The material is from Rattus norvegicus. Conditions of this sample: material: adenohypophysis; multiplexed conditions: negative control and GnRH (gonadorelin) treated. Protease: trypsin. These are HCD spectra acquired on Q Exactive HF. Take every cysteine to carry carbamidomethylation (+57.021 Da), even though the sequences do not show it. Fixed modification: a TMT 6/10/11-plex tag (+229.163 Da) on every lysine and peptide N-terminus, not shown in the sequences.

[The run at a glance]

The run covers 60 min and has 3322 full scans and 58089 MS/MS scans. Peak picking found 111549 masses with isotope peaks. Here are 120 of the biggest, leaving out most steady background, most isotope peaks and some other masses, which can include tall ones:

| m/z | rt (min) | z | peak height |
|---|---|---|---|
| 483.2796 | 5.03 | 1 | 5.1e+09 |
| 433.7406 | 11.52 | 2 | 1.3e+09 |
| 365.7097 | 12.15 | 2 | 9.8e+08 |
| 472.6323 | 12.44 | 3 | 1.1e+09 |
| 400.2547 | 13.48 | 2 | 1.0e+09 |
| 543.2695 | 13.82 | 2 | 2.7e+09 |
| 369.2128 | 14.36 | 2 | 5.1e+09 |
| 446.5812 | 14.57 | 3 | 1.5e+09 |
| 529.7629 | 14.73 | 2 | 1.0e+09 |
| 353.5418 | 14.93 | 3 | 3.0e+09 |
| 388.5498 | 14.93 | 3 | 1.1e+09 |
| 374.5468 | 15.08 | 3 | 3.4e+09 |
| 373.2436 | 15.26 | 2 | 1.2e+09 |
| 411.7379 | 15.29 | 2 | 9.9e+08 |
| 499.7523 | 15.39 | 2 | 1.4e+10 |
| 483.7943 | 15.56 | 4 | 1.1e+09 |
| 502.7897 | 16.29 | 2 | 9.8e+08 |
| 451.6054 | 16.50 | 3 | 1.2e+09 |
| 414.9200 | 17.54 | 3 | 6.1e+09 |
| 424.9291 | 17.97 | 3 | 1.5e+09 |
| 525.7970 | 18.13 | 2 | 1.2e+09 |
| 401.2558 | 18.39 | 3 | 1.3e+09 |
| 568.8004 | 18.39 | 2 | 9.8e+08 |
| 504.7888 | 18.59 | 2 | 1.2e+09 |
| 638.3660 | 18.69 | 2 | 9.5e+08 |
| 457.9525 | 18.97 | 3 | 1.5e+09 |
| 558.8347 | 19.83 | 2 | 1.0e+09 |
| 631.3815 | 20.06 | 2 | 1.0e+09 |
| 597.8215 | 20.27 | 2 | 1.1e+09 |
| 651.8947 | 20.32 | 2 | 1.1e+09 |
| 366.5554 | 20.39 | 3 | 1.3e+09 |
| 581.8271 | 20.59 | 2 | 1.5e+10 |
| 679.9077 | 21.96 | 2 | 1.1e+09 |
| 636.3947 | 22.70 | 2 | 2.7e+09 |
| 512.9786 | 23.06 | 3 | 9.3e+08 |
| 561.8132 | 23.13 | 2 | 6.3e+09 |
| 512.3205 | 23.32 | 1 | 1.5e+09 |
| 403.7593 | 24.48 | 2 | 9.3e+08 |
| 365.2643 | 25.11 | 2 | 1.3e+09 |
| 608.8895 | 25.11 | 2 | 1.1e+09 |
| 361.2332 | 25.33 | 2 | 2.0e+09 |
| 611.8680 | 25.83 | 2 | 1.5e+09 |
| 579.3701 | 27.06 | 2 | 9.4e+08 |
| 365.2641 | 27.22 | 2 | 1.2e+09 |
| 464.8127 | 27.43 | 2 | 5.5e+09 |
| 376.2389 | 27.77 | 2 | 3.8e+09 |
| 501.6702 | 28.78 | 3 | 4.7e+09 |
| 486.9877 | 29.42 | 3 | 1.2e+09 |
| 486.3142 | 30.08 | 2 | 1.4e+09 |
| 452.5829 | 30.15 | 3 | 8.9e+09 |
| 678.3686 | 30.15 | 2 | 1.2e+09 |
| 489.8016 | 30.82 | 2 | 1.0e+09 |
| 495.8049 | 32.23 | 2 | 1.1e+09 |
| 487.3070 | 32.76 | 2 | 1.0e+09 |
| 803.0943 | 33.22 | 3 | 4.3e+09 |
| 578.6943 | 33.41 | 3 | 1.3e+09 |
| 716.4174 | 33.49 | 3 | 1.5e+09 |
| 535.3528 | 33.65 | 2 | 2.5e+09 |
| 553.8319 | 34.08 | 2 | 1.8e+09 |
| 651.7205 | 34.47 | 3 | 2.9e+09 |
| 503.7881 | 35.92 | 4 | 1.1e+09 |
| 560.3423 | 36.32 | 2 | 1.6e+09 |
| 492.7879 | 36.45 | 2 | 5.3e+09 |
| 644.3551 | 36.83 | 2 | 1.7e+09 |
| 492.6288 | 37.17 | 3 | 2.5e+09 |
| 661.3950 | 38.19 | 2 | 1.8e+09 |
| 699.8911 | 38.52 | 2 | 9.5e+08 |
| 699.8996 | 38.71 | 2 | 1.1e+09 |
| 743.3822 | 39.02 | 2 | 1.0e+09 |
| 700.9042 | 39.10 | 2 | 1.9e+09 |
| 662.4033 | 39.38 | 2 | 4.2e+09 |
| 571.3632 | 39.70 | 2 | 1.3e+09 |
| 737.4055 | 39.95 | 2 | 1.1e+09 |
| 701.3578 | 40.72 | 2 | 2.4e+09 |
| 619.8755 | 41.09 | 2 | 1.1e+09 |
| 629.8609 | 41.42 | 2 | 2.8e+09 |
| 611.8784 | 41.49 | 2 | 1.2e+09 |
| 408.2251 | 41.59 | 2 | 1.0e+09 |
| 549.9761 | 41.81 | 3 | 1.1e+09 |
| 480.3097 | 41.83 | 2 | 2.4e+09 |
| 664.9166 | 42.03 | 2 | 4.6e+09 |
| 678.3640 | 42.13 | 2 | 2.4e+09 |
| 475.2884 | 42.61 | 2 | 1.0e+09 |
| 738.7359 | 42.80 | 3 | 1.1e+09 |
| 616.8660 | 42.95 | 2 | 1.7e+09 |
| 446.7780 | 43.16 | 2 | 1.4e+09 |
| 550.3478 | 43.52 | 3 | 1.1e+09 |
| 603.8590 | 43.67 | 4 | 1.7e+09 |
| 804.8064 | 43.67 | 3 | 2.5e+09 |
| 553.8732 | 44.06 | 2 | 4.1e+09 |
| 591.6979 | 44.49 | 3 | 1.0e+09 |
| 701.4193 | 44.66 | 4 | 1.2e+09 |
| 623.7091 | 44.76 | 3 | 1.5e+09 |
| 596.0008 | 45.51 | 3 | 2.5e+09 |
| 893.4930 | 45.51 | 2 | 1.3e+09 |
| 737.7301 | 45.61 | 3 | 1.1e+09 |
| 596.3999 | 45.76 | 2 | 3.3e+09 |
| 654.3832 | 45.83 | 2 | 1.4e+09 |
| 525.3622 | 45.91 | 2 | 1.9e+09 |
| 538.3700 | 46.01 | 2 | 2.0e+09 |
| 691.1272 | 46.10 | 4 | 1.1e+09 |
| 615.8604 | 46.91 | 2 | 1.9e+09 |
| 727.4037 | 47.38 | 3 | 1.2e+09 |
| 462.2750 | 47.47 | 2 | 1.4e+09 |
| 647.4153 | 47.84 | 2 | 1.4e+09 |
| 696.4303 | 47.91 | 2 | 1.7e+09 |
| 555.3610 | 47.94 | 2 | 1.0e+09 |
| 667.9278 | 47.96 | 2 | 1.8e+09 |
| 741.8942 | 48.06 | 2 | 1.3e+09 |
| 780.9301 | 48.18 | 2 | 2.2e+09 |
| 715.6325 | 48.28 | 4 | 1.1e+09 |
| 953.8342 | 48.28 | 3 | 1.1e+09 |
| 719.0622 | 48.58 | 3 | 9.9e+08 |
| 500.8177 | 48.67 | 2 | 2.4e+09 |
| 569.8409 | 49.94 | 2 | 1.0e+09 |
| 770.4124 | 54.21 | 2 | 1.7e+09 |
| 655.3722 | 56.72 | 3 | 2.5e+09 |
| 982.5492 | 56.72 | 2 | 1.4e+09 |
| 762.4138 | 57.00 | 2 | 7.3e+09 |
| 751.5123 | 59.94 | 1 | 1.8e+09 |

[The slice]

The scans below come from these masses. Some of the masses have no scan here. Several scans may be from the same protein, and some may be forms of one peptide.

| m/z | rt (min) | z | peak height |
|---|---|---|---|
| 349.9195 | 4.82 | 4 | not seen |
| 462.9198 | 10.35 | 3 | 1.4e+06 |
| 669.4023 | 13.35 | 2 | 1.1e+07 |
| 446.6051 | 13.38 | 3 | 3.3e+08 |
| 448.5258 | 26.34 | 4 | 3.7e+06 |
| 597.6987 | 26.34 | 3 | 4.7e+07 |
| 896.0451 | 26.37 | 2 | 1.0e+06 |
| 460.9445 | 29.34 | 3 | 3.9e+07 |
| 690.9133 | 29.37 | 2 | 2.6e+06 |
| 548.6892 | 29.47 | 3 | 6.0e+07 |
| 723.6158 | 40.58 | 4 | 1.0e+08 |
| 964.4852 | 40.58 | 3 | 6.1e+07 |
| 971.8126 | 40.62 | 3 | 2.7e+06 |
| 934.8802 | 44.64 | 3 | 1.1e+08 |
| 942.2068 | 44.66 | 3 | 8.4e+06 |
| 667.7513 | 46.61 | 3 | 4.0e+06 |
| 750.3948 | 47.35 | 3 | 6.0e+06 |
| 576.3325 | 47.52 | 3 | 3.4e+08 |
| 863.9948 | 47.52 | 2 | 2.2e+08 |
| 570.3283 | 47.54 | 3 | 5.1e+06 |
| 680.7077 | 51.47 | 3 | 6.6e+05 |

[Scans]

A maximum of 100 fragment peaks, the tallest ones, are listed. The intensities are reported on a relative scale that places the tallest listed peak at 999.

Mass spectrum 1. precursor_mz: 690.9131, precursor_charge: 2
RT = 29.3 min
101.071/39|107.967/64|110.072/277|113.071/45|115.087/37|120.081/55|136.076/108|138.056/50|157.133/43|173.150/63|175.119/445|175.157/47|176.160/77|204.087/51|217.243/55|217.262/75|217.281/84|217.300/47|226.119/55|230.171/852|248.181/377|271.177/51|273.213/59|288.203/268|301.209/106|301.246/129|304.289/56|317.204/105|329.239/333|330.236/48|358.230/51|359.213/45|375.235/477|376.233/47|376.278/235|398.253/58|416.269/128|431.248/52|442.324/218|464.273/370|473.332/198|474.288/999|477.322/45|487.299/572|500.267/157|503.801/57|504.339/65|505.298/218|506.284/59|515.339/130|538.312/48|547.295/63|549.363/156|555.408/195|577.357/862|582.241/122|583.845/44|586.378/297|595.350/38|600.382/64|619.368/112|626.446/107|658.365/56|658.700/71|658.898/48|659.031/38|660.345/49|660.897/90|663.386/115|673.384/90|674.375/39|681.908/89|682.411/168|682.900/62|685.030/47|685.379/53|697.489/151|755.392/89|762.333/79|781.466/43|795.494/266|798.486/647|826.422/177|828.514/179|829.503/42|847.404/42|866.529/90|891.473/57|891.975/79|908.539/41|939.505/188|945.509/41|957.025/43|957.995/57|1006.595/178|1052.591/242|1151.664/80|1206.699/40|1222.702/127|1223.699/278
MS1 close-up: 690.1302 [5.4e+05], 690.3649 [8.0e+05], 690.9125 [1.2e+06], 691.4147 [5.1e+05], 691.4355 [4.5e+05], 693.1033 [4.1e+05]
Peak assignments:
110.072  immonium H
175.119  y1
230.171  cleaved tag
271.177  y2-NH3
288.203  y2
301.246  a1
329.239  b1
375.235  y3
442.324  b2
503.801  b8++
538.312  b9-H2O++
555.408  b3
595.350  b10-NH3++
626.446  b4
681.908  precursor-H2O++
682.411  precursor-NH3++
697.489  b5
755.392  y7
826.422  y8
939.505  y9
1006.595  b8
1052.591  y10
1206.699  b10
Candidate: VLIAAHGN(deam)SLR
Est. probability: 99%
Protein: Phosphoglycerate mutase 1 (Pgam1, P25113) (or a close relative)

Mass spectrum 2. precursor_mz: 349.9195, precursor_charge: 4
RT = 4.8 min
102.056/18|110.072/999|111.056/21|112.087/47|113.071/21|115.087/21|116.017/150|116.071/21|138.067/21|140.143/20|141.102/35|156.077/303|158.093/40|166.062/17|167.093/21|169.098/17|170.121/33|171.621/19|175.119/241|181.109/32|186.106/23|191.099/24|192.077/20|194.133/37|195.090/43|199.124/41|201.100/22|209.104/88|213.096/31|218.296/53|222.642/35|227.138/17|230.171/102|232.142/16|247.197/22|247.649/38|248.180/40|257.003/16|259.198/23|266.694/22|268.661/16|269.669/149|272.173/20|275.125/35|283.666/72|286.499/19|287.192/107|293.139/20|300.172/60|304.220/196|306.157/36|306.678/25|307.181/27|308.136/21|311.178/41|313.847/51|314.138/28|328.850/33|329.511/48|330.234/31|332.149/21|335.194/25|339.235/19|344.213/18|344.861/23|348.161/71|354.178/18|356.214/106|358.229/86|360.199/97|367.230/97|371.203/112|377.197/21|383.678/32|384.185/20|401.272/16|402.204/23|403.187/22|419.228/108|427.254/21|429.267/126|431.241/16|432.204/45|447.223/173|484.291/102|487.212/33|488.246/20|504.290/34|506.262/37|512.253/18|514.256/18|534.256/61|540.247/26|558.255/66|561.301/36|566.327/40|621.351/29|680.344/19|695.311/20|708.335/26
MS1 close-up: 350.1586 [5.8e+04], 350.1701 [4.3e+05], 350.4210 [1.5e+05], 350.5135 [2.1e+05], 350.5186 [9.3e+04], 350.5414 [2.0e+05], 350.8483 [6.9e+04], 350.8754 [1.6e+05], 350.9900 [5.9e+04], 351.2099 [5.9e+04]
Peak assignments:
110.072  immonium H
138.067  y1-H2O
156.077  y1
230.171  cleaved tag
259.198  a1
275.125  y2-H2O
287.192  b1
293.139  y2
306.157  internal-PAH
332.149  y3-H2O
348.161  y6++
377.197  internal-PAHA
383.678  y7++
403.187  internal-HAHG
419.228  a2
432.204  y8++
447.223  b2
487.212  y4
506.262  a3
514.256  internal-PAHAH
534.256  b3
558.255  y5
695.311  y6
Candidate: GCSPAHAHGHH
Est. probability: 99%
Protein: ATP synthase subunit ATP5MPL, mitochondrial (Atp5mpl, D3Z9R8)

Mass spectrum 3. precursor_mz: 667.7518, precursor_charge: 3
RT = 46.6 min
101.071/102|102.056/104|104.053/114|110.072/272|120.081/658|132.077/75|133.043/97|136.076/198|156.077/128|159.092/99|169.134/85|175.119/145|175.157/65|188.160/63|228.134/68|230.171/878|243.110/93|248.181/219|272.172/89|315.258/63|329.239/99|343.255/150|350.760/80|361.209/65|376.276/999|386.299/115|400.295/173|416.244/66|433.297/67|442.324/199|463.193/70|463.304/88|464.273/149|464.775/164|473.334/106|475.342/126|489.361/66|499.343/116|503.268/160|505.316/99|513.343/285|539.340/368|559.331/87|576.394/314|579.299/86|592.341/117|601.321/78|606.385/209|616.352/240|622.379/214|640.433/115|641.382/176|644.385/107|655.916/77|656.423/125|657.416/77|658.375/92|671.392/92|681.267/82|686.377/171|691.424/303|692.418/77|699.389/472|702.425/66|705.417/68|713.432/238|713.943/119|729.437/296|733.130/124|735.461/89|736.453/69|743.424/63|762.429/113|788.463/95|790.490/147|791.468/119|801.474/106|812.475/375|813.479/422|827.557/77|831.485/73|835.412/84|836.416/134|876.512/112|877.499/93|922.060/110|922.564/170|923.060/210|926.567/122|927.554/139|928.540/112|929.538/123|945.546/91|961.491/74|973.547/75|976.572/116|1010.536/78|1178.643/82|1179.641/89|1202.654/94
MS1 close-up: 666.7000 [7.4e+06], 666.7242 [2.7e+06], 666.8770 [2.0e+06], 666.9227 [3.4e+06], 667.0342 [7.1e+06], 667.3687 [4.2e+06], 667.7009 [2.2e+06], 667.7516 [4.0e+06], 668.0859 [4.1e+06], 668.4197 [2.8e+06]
Peak assignments:
102.056  immonium E
159.092  immonium W
230.171  cleaved tag
315.258  a1
343.255  b1
350.760  b2++
376.276  y1
400.295  b3++
475.342  y2
513.343  b5++
576.394  y3
606.385  b6++
655.916  b7++
691.424  y4
713.432  b8++
790.490  y5
813.479  b10++
976.572  y6
1202.654  y8
Candidate: LKVPEWVDTVK
Est. probability: 99%
Protein: Small ribosomal subunit protein eS19 (Rps19, P17074)

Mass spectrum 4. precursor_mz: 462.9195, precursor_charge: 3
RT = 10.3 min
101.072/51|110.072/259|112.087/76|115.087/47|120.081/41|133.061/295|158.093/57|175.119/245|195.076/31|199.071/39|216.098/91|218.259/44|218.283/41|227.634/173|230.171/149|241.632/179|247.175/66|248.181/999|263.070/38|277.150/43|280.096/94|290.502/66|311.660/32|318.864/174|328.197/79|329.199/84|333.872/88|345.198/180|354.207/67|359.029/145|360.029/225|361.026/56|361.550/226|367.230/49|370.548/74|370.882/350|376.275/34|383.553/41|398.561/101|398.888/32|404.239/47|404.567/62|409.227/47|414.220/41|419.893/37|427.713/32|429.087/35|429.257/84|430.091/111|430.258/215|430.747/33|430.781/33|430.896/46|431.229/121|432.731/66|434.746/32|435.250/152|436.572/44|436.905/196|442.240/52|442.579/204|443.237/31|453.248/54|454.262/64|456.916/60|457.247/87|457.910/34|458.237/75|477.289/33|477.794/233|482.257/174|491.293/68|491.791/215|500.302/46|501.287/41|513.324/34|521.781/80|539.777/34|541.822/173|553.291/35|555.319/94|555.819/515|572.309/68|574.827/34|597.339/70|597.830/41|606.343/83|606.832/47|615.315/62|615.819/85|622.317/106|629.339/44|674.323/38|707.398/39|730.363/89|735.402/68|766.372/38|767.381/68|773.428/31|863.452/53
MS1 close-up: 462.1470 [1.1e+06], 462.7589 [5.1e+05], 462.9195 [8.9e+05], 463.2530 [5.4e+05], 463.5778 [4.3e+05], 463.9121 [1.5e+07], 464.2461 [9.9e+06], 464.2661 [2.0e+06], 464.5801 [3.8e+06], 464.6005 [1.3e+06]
Peak assignments:
110.072  immonium H
112.087  immonium R-NH3
120.081  immonium F
158.093  y1-NH3
175.119  y1
230.171  cleaved tag
329.199  b4++
345.198  b1
456.916  precursor-H2O+++
457.247  precursor-NH3+++
501.287  b3
521.781  y9++
730.363  y6
Candidate: N(deam)GVRPSHFSR
Est. probability: 30%
Protein: Small ribosomal subunit protein eS19 (Rps19, P17074), if the peptide is right

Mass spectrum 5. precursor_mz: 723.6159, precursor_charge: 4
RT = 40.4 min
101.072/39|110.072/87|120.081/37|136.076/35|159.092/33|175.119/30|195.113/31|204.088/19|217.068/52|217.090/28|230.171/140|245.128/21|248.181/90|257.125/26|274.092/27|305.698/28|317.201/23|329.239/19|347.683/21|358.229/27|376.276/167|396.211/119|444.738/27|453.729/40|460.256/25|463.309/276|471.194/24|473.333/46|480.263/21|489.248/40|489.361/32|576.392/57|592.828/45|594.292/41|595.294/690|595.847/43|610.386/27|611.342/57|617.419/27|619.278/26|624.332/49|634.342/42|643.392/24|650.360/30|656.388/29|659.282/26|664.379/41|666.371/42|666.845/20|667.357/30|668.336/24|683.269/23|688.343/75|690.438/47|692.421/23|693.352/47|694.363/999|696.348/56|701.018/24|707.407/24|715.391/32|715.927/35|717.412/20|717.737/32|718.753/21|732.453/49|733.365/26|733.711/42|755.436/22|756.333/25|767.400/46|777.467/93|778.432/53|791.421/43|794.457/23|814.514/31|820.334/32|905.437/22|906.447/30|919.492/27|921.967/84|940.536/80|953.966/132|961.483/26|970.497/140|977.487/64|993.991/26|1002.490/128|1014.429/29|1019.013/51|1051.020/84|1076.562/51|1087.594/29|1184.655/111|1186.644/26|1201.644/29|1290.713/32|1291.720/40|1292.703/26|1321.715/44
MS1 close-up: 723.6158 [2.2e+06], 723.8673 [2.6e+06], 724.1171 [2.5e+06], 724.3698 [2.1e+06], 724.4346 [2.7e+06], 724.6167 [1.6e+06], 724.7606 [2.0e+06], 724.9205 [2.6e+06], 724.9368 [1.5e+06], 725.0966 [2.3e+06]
Peak assignments:
110.072  immonium H
120.081  immonium F
136.076  immonium Y
195.113  internal-PP
230.171  cleaved tag
245.128  internal-PF
317.201  b1
376.276  y1
463.309  y2
471.194  internal-PPM(ox)E
480.263  b2
576.392  y3
592.828  y8++
595.294  b3
666.371  a4
683.269  internal-PPM(ox)EPD
690.438  y4
694.363  b4
701.018  y16+++
733.365  y17+++
767.400  y11++
777.467  y5
791.421  b5
905.437  y13++
921.967  y14-CH4SO++
940.536  y6
953.966  y14++
970.497  y15-CH4SO++
1002.490  y15++
1019.013  y16-CH4SO++
1051.020  y16++
1087.594  y7
1184.655  y8
1321.715  y9
Candidate: SYDVPPPPM(ox)EPDHPFYSNISK
Est. probability: 99%
Protein: Phosphoglycerate mutase 1 (Pgam1, P25113)

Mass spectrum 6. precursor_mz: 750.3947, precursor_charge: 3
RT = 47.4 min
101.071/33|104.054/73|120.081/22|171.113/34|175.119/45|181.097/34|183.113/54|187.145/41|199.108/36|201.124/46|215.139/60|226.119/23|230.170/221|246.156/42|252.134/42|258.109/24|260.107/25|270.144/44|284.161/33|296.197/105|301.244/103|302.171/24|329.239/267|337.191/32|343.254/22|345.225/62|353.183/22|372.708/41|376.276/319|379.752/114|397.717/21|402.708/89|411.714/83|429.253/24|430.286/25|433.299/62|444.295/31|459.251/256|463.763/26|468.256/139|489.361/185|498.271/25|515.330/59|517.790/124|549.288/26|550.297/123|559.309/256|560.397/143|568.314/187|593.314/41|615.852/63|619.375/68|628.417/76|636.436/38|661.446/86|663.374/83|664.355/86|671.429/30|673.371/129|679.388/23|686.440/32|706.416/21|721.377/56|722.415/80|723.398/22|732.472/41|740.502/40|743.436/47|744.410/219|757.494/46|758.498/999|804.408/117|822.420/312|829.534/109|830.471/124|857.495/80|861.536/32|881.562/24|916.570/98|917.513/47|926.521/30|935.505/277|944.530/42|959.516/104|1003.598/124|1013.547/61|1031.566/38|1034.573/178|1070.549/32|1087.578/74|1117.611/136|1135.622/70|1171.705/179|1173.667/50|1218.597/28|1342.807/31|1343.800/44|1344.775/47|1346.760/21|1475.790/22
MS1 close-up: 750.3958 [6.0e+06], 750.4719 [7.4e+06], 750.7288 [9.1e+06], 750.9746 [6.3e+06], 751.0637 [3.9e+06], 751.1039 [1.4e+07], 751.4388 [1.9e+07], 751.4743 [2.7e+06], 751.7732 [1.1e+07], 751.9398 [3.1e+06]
Peak assignments:
101.071  immonium Q
104.054  immonium M
175.119  y1
230.170  cleaved tag
246.156  y2
345.225  y3
430.286  b2
444.295  y4
515.330  y5
628.417  y6
673.371  b4
743.436  y7
744.410  b5
830.471  y8
857.495  b6
926.521  b7-H2O
944.530  b7
959.516  y9
1013.547  b8-H2O
1031.566  b8
1070.549  y10-NH3
1087.578  y10
Candidate: TVQDALSSMQESDIAVVAR
Est. probability: 98%
Protein: Apolipoprotein C-III (Apoc3, A0ABK0LZU0)
Apparently also in the isolation window: YEAAGTLVTLSSAPTAIK (3+), giving y1 376.276, y2 489.361, y3 560.397, b3 593.314, y4 661.446, b4 664.355, b5 721.377, y5 758.498, b6 822.420, y6 829.534, y7 916.570, b7 935.505, y8 1003.598, b8 1034.573, b9 1135.622

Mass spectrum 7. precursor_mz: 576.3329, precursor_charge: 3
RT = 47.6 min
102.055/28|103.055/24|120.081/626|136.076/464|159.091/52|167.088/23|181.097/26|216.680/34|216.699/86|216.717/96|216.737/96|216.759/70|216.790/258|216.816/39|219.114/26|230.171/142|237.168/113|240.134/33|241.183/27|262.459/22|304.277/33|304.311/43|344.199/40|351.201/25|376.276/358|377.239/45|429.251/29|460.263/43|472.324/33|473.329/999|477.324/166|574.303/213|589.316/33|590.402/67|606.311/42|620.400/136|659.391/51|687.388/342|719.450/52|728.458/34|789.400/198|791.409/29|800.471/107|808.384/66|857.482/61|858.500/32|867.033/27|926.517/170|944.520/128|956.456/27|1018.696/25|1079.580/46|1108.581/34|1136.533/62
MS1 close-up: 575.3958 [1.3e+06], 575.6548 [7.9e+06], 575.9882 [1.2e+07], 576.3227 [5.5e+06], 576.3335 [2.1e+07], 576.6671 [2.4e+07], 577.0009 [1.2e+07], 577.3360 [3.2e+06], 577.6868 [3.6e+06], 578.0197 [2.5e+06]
Peak assignments:
102.055  immonium E
120.081  immonium F
136.076  immonium Y
230.171  cleaved tag
237.168  y2++
376.276  y1
460.263  b2
473.329  y2
574.303  b3
620.400  y3
659.391  a4
687.388  b4
800.471  b5
926.517  b7-H2O
944.520  b7
Candidate: TENLLGSYFPK
Est. probability: 99%
Protein: Proteasome activator complex subunit 1 (Psme1, Q63797)

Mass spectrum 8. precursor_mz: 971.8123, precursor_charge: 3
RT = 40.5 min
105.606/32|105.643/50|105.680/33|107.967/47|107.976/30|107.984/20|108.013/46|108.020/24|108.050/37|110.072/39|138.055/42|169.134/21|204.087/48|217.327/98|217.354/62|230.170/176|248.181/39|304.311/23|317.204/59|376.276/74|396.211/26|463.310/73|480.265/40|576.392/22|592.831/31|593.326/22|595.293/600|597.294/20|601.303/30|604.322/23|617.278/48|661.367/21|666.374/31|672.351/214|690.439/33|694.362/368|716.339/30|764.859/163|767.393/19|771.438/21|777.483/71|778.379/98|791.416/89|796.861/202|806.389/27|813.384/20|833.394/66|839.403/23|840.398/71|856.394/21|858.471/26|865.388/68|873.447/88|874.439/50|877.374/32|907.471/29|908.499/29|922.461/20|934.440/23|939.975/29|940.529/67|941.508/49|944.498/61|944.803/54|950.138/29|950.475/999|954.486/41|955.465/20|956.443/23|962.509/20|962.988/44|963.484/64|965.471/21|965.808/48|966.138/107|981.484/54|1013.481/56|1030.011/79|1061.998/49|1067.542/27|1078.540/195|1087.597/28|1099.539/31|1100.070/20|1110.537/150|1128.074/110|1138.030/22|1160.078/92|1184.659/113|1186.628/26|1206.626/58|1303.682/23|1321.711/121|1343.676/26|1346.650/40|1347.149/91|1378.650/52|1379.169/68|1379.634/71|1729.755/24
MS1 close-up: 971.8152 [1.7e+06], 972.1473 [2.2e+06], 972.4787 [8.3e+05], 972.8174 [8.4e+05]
Relative to scan 5, the neutral mass is about 21.98 Da heavier. The peaks in common include scan 5's y2, y3, y4, y6, y7, y8, y8++ and y9. Moved by the same mass, divided by the ion's charge: that scan's y11++ to 778.379, y15++ to 1013.481, y16++ to 1061.998.
Peak assignments:
110.072  immonium H
230.170  cleaved tag
317.204  b1
376.276  y1
463.310  y2
480.265  b2
576.392  y3
592.831  y8++
595.293  b3
661.367  y9++
690.439  y4
694.362  b4
778.379  y11++
791.416  b5
856.394  b13-H2O++
865.388  b13++
940.529  y6
950.475  precursor-CH4SO+++
956.443  y14-NH3++
965.808  precursor-H2O+++
966.138  precursor-NH3+++
981.484  y15-CH4SO++
1013.481  y15++
1030.011  y16-CH4SO++
1061.998  y16++
1078.540  y17-CH4SO++
1087.597  y7
1110.537  y17++
1128.074  y18-CH4SO++
1160.078  y18++
1184.659  y8
1321.711  y9
1729.755  b13
Candidate: SYDVPPPPM(ox)EPDHPFYSNISK with a sodium ion in place of a proton (+21.982 Da); the site is not settled
Est. probability: 65%
Other candidates: SYDVPPP(ox)PMEPDHPFYSNISK + a sodium ion in place of a proton (+21.982 Da) (site open) (confidence 10%); SYDVPPPP(ox)MEPDHPFYSNISK, carrying a sodium ion in place of a proton (+21.982 Da) at an undetermined site (confidence 10%)
The site of the modification is ambiguous.
Protein: Phosphoglycerate mutase 1 (Pgam1, P25113)

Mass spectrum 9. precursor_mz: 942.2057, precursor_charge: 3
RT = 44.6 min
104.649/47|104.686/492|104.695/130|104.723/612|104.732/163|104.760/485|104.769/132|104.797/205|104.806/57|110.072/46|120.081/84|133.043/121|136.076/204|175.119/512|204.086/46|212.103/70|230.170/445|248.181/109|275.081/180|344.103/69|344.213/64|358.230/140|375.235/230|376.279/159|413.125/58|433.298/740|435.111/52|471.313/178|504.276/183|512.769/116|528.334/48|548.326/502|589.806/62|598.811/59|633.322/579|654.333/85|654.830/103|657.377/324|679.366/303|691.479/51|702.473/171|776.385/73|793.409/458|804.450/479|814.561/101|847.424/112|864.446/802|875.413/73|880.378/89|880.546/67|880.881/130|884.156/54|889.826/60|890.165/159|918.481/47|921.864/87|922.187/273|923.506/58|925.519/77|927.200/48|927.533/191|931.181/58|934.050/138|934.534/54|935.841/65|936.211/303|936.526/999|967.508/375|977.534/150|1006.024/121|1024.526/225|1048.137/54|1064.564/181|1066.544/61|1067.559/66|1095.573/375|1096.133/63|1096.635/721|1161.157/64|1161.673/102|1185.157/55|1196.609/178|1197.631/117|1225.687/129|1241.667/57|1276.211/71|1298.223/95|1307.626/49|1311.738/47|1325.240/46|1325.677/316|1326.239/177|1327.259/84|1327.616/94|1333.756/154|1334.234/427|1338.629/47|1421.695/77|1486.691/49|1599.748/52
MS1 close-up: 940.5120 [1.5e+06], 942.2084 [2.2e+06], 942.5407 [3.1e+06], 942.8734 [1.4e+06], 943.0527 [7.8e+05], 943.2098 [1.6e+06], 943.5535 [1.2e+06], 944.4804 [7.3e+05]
Peak assignments: -
Candidate: no confident match

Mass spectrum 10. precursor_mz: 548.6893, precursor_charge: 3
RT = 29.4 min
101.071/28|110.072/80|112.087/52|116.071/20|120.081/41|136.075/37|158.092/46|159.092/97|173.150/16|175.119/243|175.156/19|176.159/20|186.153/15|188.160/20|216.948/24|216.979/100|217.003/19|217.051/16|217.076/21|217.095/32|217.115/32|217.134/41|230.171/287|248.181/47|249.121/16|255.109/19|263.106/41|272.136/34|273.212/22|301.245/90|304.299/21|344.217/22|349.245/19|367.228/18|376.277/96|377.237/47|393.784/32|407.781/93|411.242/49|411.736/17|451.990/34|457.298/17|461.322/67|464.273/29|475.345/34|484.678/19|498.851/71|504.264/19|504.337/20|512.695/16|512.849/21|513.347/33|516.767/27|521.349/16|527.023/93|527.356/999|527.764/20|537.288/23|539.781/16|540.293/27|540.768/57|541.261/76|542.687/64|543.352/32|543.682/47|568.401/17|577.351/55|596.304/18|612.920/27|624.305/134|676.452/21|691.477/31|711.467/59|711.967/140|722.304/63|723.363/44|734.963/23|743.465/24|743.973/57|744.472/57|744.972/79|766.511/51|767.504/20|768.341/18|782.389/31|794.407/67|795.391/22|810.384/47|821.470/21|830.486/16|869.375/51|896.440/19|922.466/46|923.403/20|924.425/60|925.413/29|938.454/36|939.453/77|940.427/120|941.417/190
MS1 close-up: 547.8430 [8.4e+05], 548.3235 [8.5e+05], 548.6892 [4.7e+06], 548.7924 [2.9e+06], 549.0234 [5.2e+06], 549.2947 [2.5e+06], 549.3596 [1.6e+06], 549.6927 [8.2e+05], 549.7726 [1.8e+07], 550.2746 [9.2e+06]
Peak assignments:
230.171  cleaved tag
263.106  y2
344.217  b1
367.228  y4++
407.781  b3++
457.298  b2
504.337  b5-NH3++
512.849  b5++
542.687  precursor-H2O+++
691.477  b6++
Candidate: NLKPIKP(ox)M
Est. probability: 25%
Other candidates: NLKPIKPM(ox) (confidence 20%)
The site of the modification is ambiguous.
Protein: Phosphoglycerate mutase 1 (Pgam1, P25113), if the peptide is right

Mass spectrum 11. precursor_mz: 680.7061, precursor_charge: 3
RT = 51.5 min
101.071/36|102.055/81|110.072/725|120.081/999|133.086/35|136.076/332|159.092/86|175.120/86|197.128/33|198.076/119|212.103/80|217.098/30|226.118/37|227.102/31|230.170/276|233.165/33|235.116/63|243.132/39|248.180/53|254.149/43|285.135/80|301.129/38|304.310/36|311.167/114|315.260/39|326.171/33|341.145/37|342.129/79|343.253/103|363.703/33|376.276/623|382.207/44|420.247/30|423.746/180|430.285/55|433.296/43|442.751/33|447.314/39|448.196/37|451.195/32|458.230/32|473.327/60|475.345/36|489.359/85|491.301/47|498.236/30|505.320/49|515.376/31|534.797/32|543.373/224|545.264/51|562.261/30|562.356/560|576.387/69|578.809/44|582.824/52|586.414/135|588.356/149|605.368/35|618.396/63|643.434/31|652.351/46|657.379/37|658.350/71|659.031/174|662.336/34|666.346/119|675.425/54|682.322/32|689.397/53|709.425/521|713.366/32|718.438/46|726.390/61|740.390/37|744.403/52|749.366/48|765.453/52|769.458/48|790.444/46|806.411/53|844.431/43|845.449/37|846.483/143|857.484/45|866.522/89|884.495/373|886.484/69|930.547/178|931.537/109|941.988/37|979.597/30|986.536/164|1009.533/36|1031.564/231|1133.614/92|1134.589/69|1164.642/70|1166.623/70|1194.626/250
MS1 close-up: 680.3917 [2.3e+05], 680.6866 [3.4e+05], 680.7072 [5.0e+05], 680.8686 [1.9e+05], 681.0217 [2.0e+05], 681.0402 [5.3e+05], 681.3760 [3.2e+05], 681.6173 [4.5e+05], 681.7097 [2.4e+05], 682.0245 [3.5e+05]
Peak assignments:
102.055  immonium E
110.072  immonium H
120.081  immonium F
136.076  immonium Y
159.092  immonium W
227.102  internal-PE
230.170  cleaved tag
285.135  internal-HF
301.129  internal-YH
315.260  a1
342.129  internal-PED
343.253  b1
376.276  y1
423.746  y4++
430.285  b2
448.196  internal-FYH
515.376  a3
543.373  b3
562.356  y2
578.809  y6++
666.346  b9++
709.425  y3
749.366  y9++
769.458  b5
846.483  y4
884.495  b6
1031.564  b7
1194.626  b8
Candidate: LSLPEDFYHFWK
Est. probability: 99%
Protein: Histone PARylation factor 1 (Hpf1, A0A8I6AFC5)

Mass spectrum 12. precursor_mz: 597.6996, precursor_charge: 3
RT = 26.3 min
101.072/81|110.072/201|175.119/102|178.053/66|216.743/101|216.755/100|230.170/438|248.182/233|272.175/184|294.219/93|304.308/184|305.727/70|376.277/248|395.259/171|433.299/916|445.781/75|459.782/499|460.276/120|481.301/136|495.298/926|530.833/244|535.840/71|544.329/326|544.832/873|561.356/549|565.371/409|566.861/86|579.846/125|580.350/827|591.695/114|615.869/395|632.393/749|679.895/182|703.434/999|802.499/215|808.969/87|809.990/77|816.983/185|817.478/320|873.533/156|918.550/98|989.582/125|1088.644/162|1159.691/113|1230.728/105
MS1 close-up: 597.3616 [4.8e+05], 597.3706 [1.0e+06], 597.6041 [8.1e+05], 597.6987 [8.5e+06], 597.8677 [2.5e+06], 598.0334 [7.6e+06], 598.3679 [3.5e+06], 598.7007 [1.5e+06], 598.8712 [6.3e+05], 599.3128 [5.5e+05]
Peak assignments:
101.072  immonium Q
230.170  cleaved tag
294.219  b1++
376.277  y1
395.259  b3++
433.299  y2
459.782  b4++
495.298  b5++
544.329  y3-NH3
544.832  b6++
561.356  y3
580.350  b7++
591.695  precursor-H2O+++
615.869  b8++
632.393  y4
679.895  b9++
703.434  y5
802.499  y6
873.533  y7
918.550  b4
989.582  b5
1088.644  b6
1159.691  b7
1230.728  b8
Candidate: KAMEAVAAQGK
Est. probability: 99%
Protein: Phosphoglycerate mutase 1 (Pgam1, P25113) (or a close relative)

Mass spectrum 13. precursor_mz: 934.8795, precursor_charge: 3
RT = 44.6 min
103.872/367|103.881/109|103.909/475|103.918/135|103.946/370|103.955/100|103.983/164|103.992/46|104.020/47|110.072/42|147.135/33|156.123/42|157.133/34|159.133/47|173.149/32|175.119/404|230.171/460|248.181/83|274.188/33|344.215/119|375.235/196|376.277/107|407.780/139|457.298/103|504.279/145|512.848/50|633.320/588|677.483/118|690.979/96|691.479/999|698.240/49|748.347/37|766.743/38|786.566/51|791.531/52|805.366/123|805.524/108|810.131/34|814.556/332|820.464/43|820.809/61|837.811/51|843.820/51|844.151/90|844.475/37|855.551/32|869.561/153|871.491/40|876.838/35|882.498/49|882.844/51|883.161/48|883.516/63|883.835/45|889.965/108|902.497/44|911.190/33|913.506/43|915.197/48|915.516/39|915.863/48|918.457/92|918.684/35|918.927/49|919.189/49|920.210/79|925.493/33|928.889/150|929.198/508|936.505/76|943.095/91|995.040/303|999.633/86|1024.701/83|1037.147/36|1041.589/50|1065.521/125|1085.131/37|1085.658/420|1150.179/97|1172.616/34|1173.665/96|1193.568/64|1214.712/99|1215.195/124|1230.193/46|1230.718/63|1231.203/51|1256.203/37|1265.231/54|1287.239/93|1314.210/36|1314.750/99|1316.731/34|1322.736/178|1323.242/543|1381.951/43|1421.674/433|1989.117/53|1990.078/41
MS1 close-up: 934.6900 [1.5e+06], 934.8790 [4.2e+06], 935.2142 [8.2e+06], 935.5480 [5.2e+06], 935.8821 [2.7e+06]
Peak assignments:
175.119  y1
230.171  cleaved tag
274.188  y2
344.215  b1
375.235  y3
407.780  b3++
457.298  b2
504.279  y4
512.848  b5++
633.320  y5
691.479  b6++
748.347  y6
786.566  a3
805.366  y7
805.524  b8++
814.556  b3
869.561  b9++
889.965  y13++
918.457  y8
929.198  precursor-NH3+++
943.095  b10++
995.040  y15++
999.633  b11++
1024.701  b5
1065.521  y9
1085.658  b13++
1150.179  b14++
1173.665  y16++
1193.568  y10
1214.712  b15++
1230.193  y17++
1256.203  b16-H2O++
1265.231  b16++
1314.750  b17++
1381.951  b6
1421.674  y12
Candidate: NLKPIKPMQFLGDEETVR
Est. probability: 99%
Protein: Phosphoglycerate mutase 1 (Pgam1, P25113)

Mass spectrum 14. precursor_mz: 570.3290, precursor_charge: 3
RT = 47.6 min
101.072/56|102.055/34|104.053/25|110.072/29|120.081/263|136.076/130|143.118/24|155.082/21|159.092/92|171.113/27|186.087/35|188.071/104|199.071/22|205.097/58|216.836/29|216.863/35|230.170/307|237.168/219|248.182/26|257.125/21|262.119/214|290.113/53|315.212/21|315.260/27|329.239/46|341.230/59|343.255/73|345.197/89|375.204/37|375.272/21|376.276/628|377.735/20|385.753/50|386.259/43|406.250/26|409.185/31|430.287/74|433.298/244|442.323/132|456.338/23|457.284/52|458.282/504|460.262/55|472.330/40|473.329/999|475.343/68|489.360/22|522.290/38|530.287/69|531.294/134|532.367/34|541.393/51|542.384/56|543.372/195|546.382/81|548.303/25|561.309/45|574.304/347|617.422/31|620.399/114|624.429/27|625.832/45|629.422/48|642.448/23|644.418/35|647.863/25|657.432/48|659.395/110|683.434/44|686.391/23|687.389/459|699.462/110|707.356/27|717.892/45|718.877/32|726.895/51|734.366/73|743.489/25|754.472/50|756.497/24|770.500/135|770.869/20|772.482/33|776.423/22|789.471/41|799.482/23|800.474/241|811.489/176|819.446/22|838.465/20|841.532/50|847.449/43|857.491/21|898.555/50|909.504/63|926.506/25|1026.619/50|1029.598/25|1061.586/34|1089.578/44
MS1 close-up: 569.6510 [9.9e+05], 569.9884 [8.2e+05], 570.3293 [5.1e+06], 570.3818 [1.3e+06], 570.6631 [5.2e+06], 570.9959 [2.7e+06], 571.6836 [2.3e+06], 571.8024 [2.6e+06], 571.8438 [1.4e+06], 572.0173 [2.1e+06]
Against scan 7, this peptide measures about 18.01 Da lighter. Shared peaks include that scan's b2, b3, b4, b5, y1, y2, y2++ and y3.
Peak assignments:
102.055  immonium E
120.081  immonium F
136.076  immonium Y
143.118  internal-LG-CO
171.113  internal-LG
230.170  cleaved tag
237.168  y2++
290.113  internal-GS(-h2o)Y
376.276  y1
460.262  b2
473.329  y2
574.304  b3
620.399  y3
659.395  a4
687.389  b4
772.482  a5
800.474  b5
857.491  b6
909.504  y6
1061.586  a8
1089.578  b8
Candidate: TENLLGS(-h2o)YFPK
Est. probability: 90%
Protein: Proteasome activator complex subunit 1 (Psme1, Q63797)

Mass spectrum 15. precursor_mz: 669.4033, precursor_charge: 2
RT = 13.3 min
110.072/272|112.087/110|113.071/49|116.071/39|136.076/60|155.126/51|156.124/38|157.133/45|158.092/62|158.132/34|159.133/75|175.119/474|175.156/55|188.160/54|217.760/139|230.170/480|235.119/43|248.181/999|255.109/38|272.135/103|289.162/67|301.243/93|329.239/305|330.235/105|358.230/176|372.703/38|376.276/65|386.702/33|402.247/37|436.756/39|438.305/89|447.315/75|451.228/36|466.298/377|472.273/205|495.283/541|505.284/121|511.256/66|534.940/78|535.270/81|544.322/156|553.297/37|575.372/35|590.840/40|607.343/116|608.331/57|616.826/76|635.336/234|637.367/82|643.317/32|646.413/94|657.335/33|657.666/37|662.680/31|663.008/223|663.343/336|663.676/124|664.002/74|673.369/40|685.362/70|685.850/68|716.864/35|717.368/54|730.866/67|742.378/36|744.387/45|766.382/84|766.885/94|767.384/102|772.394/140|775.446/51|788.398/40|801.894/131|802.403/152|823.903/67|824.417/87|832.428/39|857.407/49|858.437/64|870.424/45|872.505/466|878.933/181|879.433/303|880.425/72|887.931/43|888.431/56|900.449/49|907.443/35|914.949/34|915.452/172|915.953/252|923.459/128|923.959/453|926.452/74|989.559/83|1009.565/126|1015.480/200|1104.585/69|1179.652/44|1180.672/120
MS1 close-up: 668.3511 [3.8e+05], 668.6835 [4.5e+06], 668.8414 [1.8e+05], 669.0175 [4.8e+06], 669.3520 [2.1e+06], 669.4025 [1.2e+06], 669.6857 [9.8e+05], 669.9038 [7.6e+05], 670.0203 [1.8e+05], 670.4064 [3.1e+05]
Peak assignments:
110.072  immonium H
230.170  cleaved tag
301.243  a1
329.239  b1
376.276  y1
436.756  y6++
438.305  a2
447.315  y2
466.298  b2
505.284  y7++
575.372  y3
646.413  y4
775.446  y5
872.505  y6
1009.565  y7
Candidate: VHPEAQAK
Est. probability: 99%
Protein: Proteasome activator complex subunit 1 (Psme1, Q63797)

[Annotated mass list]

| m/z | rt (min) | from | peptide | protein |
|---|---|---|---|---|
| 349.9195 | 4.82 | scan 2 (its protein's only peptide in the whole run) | GCSPAHAHGHH | Atp5mpl (rests on one peptide) |
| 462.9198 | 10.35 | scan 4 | N(deam)GVRPSHFSR (only a guess) | Rps19, if the peptide is right |
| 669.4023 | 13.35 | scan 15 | VHPEAQAK | Psme1 |
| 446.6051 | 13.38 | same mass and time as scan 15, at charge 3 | VHPEAQAK | Psme1 |
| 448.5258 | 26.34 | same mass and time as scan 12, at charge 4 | KAMEAVAAQGK | Pgam1 (or a close relative) |
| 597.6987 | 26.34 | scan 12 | KAMEAVAAQGK | Pgam1 (or a close relative) |
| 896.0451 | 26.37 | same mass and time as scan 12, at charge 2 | KAMEAVAAQGK | Pgam1 (or a close relative) |
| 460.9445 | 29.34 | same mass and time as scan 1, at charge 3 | VLIAAHGN(deam)SLR | Pgam1 (or a close relative) |
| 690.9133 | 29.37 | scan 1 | VLIAAHGN(deam)SLR | Pgam1 (or a close relative) |
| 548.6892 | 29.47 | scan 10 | NLKPIKP(ox)M (only a guess) | Pgam1, if the peptide is right |
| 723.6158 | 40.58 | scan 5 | SYDVPPPPM(ox)EPDHPFYSNISK | Pgam1 |
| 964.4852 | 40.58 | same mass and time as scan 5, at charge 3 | SYDVPPPPM(ox)EPDHPFYSNISK | Pgam1 |
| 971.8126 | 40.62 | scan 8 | SYDVPPPPM(ox)EPDHPFYSNISK, carrying a sodium ion in place of a proton (+21.982 Da) at an undetermined site (site uncertain) | Pgam1 |
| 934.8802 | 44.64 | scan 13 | NLKPIKPMQFLGDEETVR | Pgam1 |
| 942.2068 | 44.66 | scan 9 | unknown | - |
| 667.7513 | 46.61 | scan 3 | LKVPEWVDTVK | Rps19 |
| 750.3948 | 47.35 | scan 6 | TVQDALSSMQESDIAVVAR | Apoc3 |
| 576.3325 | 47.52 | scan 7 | TENLLGSYFPK | Psme1 |
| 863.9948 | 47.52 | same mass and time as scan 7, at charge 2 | TENLLGSYFPK | Psme1 |
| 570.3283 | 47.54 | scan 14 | TENLLGS(-h2o)YFPK | Psme1 |
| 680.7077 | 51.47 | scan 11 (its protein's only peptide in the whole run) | LSLPEDFYHFWK | Hpf1 (rests on one peptide) |

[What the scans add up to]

- Scans 1, 5, 8, 12 and 13: 4 peptides of Phosphoglycerate mutase 1 (Pgam1, P25113). These scans cover residues 118-138, 181-191 and 223-251 of its 254 residues. 2 of the peptides could also come from a close relative. Scan 10 may belong here too.
- Scans 7, 14 and 15: 2 peptides of Proteasome activator complex subunit 1 (Psme1, Q63797). These scans cover residues 6-13 and 25-35 of its 249 residues.